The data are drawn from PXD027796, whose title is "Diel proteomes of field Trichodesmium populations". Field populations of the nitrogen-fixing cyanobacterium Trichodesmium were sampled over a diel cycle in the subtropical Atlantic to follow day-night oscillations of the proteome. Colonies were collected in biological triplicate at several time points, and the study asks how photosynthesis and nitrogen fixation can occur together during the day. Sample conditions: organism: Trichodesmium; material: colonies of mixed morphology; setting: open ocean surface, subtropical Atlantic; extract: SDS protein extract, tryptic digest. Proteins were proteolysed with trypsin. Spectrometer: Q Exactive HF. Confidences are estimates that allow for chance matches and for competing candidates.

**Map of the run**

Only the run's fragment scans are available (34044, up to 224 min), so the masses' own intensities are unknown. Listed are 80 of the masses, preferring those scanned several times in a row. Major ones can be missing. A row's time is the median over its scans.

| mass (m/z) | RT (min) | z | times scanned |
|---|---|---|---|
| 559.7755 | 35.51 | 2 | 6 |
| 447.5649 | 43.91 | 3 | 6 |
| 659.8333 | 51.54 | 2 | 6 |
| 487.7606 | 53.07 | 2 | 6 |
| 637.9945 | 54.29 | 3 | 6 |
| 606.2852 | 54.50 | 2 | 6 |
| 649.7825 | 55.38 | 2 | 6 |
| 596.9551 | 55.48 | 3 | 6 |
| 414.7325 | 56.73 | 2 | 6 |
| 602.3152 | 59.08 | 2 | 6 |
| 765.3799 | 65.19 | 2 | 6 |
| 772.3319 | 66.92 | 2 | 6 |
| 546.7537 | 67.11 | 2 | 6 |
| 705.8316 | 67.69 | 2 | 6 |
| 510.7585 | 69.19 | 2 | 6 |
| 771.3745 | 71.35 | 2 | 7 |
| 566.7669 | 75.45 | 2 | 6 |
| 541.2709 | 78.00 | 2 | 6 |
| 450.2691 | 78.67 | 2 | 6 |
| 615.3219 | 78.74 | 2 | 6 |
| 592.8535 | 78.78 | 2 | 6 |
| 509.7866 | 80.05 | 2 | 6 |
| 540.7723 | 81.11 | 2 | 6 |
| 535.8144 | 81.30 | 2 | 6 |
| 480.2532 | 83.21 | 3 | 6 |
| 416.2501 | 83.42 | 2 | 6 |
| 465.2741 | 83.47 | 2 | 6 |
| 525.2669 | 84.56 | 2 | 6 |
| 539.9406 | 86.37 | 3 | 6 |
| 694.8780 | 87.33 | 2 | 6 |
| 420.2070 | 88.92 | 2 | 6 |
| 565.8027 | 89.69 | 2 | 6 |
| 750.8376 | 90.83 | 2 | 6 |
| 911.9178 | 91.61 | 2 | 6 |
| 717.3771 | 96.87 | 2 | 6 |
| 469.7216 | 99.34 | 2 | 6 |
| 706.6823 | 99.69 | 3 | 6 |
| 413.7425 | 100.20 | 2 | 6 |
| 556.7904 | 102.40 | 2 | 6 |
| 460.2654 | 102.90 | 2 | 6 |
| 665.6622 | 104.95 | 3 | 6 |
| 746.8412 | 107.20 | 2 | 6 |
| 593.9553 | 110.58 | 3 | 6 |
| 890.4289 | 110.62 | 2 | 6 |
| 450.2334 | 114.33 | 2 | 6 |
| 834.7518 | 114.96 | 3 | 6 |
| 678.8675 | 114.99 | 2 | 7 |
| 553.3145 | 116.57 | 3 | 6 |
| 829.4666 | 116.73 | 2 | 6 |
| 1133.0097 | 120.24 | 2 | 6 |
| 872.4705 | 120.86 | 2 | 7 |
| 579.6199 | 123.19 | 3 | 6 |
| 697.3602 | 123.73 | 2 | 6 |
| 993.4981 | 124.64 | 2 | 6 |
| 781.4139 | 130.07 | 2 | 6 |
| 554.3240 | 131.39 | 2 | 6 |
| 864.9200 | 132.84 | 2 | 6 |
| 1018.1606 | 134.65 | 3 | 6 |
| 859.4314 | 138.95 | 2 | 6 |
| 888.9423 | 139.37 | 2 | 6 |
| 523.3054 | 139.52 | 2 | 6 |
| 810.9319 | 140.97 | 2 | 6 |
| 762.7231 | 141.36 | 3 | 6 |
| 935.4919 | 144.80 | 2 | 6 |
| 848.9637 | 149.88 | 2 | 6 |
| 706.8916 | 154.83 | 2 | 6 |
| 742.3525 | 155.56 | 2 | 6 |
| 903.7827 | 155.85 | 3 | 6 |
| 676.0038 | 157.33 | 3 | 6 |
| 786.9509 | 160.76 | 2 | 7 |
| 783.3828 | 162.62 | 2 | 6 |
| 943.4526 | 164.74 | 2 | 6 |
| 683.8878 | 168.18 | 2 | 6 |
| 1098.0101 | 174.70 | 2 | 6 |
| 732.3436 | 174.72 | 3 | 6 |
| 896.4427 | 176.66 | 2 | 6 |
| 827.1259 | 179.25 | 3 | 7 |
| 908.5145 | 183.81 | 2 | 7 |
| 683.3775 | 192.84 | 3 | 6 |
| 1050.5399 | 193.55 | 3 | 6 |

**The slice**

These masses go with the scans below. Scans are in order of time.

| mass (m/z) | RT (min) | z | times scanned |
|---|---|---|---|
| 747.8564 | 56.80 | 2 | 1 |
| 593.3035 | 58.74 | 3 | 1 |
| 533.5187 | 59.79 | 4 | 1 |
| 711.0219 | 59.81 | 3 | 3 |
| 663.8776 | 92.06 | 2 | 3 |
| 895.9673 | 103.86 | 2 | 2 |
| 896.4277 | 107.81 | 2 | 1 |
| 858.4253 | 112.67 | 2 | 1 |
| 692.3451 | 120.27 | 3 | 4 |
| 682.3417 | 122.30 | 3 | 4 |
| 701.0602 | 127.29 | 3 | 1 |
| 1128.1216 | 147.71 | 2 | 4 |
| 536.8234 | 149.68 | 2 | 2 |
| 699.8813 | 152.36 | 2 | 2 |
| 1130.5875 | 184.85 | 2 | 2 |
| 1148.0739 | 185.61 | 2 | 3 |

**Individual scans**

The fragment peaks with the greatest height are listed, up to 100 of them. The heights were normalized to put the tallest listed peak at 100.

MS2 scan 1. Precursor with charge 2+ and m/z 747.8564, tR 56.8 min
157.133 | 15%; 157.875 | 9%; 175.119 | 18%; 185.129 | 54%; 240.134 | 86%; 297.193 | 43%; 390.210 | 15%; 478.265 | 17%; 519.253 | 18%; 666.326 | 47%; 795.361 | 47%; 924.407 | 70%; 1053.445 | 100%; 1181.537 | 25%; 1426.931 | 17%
Peak assignments:
ion	m/z
y1	175.12
y4	519.25
y5	666.33
y6	795.36
y7	924.41
y8	1053.45
y9	1181.54
b2	185.13
a2	157.13
Ranked matches:
1) IAEKEEEFQS(fo)TR (50%)
2) IAEKEEEFQST(fo)R (40%)
Positional isomers that this scan does not fully resolve.

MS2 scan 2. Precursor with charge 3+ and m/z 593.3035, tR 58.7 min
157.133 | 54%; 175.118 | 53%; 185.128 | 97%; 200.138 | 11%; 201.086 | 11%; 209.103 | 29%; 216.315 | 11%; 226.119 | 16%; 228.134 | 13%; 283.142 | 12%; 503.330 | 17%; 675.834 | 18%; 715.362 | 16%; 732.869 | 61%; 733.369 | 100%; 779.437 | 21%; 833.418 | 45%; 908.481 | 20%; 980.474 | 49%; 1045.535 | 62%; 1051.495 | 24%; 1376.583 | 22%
Peak assignments:
ion	m/z
y1	175.12
y4	503.33
y6	779.44
y7	908.48
y8	1045.54
y12^2	732.87
b2	185.13
y3-NH3^2	200.14
y11-NH3^2	675.83
a2	157.13
internal AE	201.09
internal PQ	226.12
y12^2 iso1	733.37
Ranked matches:
1) IAEPQGHHEEFSIKR (99%)

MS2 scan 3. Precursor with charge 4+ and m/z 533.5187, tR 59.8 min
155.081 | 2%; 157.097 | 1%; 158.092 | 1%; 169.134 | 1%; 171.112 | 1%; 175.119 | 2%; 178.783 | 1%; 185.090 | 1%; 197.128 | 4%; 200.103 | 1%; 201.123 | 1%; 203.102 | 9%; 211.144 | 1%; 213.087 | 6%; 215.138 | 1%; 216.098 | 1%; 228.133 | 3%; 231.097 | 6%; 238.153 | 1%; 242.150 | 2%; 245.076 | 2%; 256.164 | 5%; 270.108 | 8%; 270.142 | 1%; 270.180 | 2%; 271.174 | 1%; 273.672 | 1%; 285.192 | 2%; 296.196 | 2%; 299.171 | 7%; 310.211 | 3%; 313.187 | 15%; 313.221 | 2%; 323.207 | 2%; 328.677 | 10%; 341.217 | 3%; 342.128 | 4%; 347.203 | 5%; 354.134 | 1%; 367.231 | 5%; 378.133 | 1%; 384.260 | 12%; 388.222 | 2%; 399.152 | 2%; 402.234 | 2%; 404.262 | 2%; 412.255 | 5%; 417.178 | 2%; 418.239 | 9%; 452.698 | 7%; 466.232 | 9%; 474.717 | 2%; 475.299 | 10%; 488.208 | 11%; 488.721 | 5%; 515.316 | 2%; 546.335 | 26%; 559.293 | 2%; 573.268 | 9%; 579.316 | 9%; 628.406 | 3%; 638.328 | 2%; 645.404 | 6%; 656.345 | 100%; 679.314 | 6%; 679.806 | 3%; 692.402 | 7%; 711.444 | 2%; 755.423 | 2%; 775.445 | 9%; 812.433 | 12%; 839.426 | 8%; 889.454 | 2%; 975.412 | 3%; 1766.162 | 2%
Peak assignments:
ion	m/z
y3	404.26
y4	475.30
y4^2	238.15
y5	546.34
y5^2	273.67
y6	645.40
y6^2	323.21
b8^2	417.18
b9^2	452.70
b10	975.41
b12^2	573.27
b14^2	679.31
b3-H2O	270.11
internal GAA	200.10
internal ALG	242.15
internal AAL	256.16
internal GAAL	313.19
internal PDE	342.13
internal GPDE	399.15
Ranked matches:
1) ADTHDVHGAALGPDEVAATRK (90%)

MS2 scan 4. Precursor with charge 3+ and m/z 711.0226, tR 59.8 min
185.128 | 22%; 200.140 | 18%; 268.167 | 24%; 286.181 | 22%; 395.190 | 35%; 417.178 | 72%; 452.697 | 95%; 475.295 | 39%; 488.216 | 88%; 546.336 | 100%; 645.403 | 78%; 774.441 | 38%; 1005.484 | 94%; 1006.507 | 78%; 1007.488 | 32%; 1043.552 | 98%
The same neutral mass as scan 3, in a different charge state and at about the same time. Shared peaks include scan 3's b8^2, b9^2, y4, y5 and y6.
Peak assignments:
ion	m/z
y4	475.30
y5	546.34
y6	645.40
y7	774.44
y10	1043.55
b8^2	417.18
b9^2	452.70
b10^2	488.22
internal AL	185.13
internal LGP	268.17
Ranked matches:
1) ADTHDVHGAALGPDEVAATRK (90%)

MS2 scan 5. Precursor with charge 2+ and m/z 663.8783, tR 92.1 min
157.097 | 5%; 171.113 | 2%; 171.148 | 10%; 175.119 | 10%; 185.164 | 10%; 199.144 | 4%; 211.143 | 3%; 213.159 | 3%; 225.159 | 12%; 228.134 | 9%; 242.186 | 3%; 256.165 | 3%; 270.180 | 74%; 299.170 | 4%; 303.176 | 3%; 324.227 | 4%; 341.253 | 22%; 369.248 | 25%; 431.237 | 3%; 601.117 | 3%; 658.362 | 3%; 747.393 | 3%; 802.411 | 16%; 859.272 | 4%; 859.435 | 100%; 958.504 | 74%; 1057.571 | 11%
Peak assignments:
ion	m/z
y1	175.12
y2	303.18
y3	431.24
y5	658.36
y7	802.41
y8	859.44
y9	958.50
y10	1057.57
b2	157.10
b3	270.18
b4	369.25
a3	242.19
a4	341.25
internal GL	171.11
internal VV-CO	171.15
internal LV-CO	185.16
internal VV	199.14
internal LV	213.16
internal NL	228.13
internal VVG	256.17
Ranked matches:
1) VGLVVGGSNLQQR (99%)

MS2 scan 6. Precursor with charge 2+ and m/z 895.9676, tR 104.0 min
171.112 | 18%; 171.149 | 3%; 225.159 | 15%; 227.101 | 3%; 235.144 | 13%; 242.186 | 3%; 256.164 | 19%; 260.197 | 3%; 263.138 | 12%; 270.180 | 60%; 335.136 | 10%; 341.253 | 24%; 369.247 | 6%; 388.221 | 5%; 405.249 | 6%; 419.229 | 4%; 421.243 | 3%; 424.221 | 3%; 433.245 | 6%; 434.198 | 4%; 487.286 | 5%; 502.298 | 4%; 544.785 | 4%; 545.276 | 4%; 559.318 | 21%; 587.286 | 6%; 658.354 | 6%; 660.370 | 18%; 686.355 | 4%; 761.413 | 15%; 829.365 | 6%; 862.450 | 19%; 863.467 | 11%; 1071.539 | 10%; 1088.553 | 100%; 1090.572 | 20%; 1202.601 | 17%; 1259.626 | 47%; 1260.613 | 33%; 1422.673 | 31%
Peak assignments:
ion	m/z
y2	260.20
y5	502.30
y6	559.32
y7	660.37
y8	761.41
y9	862.45
y11	1088.55
y11^2	544.79
y12	1202.60
y13	1259.63
y14	1422.67
b2	171.11
b3	270.18
b4	369.25
y11-NH3	1071.54
b7-NH3	686.36
a3	242.19
a4	341.25
internal PE	227.10
internal VY-CO	235.14
internal GVV	256.16
internal VY	263.14
internal YGN	335.14
internal GVVY	419.23
Ranked matches:
1) IGVVYGNPETTTGGNALK (99%)

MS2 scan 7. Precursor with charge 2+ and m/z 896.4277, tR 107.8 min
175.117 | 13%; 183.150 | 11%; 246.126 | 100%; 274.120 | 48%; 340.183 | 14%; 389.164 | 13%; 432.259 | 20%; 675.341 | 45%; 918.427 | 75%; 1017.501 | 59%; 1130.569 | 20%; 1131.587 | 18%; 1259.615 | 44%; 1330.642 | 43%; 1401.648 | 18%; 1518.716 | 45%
Peak assignments:
ion	m/z
y1	175.12
y4	432.26
y7	675.34
y9	918.43
y10	1017.50
y11	1130.57
y12	1259.62
y13	1330.64
y15	1518.72
b2	274.12
a2	246.13
internal STAE	389.16
Ranked matches:
1) C(cam)LSTAELVNEGGEGTVR (99%)

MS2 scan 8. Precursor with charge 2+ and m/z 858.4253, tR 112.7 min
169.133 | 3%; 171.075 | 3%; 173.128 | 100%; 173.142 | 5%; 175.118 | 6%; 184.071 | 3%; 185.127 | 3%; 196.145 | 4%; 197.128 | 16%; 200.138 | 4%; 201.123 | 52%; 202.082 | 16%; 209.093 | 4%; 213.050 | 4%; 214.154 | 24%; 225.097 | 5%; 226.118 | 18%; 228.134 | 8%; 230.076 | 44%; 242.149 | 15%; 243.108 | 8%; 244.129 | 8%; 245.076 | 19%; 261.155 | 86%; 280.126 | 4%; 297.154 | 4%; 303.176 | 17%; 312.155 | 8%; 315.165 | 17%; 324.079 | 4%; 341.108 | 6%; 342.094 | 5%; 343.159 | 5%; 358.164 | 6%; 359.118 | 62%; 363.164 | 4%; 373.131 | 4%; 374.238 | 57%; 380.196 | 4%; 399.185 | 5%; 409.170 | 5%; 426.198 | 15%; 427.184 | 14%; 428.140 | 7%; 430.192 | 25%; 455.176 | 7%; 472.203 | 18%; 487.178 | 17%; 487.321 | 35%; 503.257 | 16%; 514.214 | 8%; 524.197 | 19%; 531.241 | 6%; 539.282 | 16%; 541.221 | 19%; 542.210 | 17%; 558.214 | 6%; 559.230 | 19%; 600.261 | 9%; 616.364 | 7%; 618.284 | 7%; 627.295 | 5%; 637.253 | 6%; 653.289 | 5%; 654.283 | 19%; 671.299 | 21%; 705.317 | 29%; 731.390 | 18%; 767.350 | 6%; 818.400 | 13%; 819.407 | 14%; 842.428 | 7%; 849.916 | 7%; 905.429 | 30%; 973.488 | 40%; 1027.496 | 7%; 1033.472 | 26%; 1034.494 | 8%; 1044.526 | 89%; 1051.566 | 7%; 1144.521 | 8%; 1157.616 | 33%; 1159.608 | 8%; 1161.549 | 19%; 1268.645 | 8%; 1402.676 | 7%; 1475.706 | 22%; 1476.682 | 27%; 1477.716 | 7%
Peak assignments:
ion	m/z
y2	261.16
y3	374.24
y5	616.36
y6	731.39
y8	973.49
y9	1044.53
y10	1157.62
b2	201.12
b3	315.17
b4	430.19
b5	559.23
y2-NH3	244.13
y7-NH3	842.43
y9-NH3	1027.50
y11-H2O	1268.65
b3-H2O	297.15
b5-H2O	541.22
b5-NH3	542.21
a2	173.13
a5	531.24
precursor-NH3^2	849.92
internal IA	185.13
internal LN-CO	200.14
internal ND-CO	202.08
internal LN	228.13
internal ND	230.08
internal NQ	243.11
internal DE	245.08
internal NDE-H2O	341.11
internal LND	343.16
internal NDE	359.12
internal LNDE	472.20
Ranked matches:
1) SLNDEIANQDE(me)VINK (45%)

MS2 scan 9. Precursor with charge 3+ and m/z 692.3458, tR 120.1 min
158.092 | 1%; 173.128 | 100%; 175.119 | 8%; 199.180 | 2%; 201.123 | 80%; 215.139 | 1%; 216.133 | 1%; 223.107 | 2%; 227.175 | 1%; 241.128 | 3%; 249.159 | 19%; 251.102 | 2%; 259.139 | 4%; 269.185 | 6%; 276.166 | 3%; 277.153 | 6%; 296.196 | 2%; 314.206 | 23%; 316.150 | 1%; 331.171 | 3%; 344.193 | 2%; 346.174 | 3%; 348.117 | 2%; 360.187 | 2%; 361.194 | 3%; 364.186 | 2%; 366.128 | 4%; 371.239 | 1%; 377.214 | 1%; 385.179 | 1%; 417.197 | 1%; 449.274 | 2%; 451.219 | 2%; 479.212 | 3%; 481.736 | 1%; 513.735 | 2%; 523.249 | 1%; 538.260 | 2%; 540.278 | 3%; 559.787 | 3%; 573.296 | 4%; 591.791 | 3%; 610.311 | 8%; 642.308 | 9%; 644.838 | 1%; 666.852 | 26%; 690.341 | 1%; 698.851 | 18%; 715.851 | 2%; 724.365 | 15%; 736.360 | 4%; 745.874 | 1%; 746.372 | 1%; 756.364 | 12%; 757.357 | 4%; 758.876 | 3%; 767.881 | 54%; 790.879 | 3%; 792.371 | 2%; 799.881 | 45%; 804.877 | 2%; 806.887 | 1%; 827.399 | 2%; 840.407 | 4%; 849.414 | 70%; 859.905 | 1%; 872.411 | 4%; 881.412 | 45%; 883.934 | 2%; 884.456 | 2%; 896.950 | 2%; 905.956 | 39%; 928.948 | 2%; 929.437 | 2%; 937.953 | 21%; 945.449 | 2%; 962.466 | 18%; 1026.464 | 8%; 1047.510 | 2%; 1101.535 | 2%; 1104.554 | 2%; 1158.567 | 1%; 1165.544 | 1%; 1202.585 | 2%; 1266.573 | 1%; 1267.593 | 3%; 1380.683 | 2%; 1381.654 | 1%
Peak assignments: no ion series assigned
Ranked matches: unknown

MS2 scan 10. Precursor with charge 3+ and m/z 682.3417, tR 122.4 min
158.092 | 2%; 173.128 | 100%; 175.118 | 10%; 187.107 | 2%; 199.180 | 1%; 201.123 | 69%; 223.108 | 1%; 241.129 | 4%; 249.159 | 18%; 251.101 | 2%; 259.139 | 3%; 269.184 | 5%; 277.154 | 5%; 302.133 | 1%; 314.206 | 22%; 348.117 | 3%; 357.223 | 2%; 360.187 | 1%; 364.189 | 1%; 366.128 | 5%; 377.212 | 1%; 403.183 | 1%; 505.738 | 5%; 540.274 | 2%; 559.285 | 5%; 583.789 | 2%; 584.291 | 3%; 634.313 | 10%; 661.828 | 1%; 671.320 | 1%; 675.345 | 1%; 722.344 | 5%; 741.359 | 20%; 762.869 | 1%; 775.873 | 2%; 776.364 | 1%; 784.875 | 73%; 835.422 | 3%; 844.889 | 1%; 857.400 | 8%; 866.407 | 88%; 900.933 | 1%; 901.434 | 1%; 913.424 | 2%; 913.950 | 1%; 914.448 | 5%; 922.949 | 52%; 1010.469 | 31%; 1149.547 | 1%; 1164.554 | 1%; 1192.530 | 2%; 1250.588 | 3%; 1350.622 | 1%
Peak assignments:
ion	m/z
y1	175.12
y3	377.21
y4	540.27
y5	671.32
y13^2	741.36
y14^2	784.88
y15^2	866.41
y16^2	922.95
b2	201.12
b3	314.21
y1-NH3	158.09
y2-NH3	259.14
y3-NH3	360.19
y14-H2O^2	775.87
y14-NH3^2	776.36
y15-H2O^2	857.40
y16-H2O^2	913.95
a2	173.13
internal YS-CO	223.11
internal LY-CO	249.16
internal YS	251.10
internal LY	277.15
internal YSD-H2O	348.12
internal YSD	366.13
Ranked matches:
1) SLLYSDITRPGGNMYTTR (90%)

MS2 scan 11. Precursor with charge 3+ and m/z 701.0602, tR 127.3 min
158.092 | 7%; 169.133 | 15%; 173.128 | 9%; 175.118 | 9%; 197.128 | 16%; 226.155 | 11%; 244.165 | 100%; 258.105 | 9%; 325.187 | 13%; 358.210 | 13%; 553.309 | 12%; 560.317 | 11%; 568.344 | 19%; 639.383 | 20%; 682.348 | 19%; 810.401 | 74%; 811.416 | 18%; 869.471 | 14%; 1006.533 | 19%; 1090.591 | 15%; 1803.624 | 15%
Peak assignments:
ion	m/z
y2	244.17
y3	358.21
y5	568.34
y6	639.38
y8	869.47
b5	553.31
b6	682.35
b7	810.40
b9	1006.53
b10^2	560.32
y2-H2O	226.16
internal PV-CO	169.13
internal PV	197.13
internal QPV	325.19
Ranked matches:
1) RVAPEEQPVLLTEAPLNPK (99%)

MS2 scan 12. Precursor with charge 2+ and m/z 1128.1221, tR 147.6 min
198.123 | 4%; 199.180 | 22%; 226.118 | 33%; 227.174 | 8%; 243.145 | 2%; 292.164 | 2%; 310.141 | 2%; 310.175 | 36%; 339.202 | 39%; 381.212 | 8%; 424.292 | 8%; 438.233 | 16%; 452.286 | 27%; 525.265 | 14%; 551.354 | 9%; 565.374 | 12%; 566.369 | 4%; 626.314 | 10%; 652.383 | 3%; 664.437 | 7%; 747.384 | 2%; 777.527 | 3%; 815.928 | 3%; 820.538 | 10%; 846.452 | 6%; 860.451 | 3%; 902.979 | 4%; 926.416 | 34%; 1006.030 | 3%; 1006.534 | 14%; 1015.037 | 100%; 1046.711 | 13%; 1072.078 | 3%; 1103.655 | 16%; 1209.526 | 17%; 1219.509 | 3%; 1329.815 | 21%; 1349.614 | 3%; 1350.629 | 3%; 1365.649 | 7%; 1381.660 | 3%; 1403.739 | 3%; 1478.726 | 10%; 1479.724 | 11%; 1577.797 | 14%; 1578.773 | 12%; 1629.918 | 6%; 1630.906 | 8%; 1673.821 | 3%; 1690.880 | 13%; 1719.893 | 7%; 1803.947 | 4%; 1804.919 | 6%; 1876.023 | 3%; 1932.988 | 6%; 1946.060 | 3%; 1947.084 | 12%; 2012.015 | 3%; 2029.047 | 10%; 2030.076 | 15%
Peak assignments:
ion	m/z
y2	310.18
y3	381.21
y4	438.23
y5	525.27
y6	626.31
y9	926.42
y12	1209.53
y13	1365.65
y14	1478.73
y15	1577.80
y16	1690.88
y17	1803.95
y19	2029.05
y19^2	1015.04
b2	227.17
b4	452.29
b5	565.37
b7	777.53
b9	1046.71
b12	1329.82
b15	1629.92
b19	1946.06
y2-H2O	292.16
y16-NH3	1673.82
y19-NH3	2012.02
y19-H2O^2	1006.03
y19-NH3^2	1006.53
a2	199.18
a4	424.29
internal PQ-CO	198.12
internal PQ	226.12
internal IPQ	339.20
internal PQLIV	551.35
internal PQLIVI	664.44
y14 iso1	1479.72
Ranked matches:
1) LIPQLIVIRPADGNETSGAYK (99%)

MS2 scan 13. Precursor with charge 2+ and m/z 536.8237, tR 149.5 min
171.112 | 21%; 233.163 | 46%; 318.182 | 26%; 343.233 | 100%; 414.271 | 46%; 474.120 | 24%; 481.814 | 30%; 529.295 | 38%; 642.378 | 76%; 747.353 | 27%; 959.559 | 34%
Peak assignments:
ion	m/z
y3	343.23
y4	414.27
y5	529.30
y6	642.38
y9	959.56
b2	171.11
b3	318.18
Ranked matches:
1) IGFLIDAPVK (99%)

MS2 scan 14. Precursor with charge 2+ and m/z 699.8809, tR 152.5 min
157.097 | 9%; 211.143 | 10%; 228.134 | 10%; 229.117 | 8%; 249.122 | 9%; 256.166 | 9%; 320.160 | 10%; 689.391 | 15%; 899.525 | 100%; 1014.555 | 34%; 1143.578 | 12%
Peak assignments:
ion	m/z
y6	689.39
y8	899.53
y9	1014.56
y10	1143.58
b2	157.10
b3	256.17
internal PL	211.14
internal NL	228.13
internal VE	229.12
Ranked matches:
1) VGVEDPLSLSNLR (90%)

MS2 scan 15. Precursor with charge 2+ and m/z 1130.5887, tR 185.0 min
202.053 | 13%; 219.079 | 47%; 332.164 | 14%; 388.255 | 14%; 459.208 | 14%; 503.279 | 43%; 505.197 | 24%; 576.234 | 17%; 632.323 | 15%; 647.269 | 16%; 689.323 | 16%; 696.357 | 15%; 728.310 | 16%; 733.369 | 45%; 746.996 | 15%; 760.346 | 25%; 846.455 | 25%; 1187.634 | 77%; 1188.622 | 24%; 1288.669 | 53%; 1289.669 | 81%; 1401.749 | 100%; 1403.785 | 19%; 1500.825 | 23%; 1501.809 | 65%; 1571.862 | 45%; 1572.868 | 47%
Peak assignments:
ion	m/z
y4	388.26
y5	503.28
y6	632.32
y7	733.37
y8	846.46
y12	1187.63
y13	1288.67
y14	1401.75
y15	1500.83
y16	1571.86
b2	219.08
b3	332.16
b5	576.23
b6	689.32
b7	760.35
b7-CH4SO	696.36
internal ITED	459.21
internal M(ox)LED	505.20
y13 iso1	1289.67
y16 iso1	1572.87
Ranked matches:
1) AM(ox)LEDIAVLTGGQVITEDAGLK (99%)

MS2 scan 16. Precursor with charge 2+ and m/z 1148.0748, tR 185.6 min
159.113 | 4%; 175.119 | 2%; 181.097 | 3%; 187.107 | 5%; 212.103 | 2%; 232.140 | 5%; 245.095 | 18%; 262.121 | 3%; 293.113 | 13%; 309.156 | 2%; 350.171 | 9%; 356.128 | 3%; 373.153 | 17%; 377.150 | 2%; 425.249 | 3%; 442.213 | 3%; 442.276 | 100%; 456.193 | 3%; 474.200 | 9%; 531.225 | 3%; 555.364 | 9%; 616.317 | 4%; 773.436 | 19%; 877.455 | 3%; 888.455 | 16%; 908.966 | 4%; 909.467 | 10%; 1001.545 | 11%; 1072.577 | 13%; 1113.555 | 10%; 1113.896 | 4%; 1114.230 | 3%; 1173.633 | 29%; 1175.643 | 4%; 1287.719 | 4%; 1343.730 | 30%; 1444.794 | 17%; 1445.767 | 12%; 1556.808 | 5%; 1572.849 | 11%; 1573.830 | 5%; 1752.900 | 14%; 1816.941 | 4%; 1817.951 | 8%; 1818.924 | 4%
Peak assignments:
ion	m/z
y1	175.12
y2	232.14
y4	442.28
y5	555.36
y7	773.44
y8	888.46
y9	1001.55
y10	1072.58
y11	1173.63
y13	1343.73
y14	1444.79
y15	1572.85
y17	1816.94
y17^2	908.97
b2	187.11
b3	350.17
y4-NH3	425.25
a2	159.11
internal PM(ox)	245.10
internal YE	293.11
internal PM(ox)Q	373.15
internal M(ox)QT	377.15
internal PM(ox)QT	474.20
internal PM(ox)QTG	531.23
y17 iso1	1817.95
Ranked matches:
1) SVYEPM(ox)QTGITAIDSMIPIGR (99%)

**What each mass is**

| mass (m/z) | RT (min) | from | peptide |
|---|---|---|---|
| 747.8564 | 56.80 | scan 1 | IAEKEEEFQS(fo)TR (site uncertain) |
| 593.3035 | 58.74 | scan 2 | IAEPQGHHEEFSIKR |
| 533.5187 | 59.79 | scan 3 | ADTHDVHGAALGPDEVAATRK |
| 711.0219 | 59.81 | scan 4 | ADTHDVHGAALGPDEVAATRK |
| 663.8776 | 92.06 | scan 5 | VGLVVGGSNLQQR |
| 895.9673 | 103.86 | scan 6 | IGVVYGNPETTTGGNALK |
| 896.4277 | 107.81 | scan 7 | C(cam)LSTAELVNEGGEGTVR |
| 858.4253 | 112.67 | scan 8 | SLNDEIANQDE(me)VINK (only a guess) |
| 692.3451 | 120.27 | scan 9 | unassigned |
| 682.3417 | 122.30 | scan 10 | SLLYSDITRPGGNMYTTR |
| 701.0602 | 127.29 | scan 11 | RVAPEEQPVLLTEAPLNPK |
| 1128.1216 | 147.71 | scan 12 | LIPQLIVIRPADGNETSGAYK |
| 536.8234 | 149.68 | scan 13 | IGFLIDAPVK |
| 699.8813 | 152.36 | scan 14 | VGVEDPLSLSNLR |
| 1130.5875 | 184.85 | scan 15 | AM(ox)LEDIAVLTGGQVITEDAGLK |
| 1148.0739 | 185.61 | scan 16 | SVYEPM(ox)QTGITAIDSMIPIGR |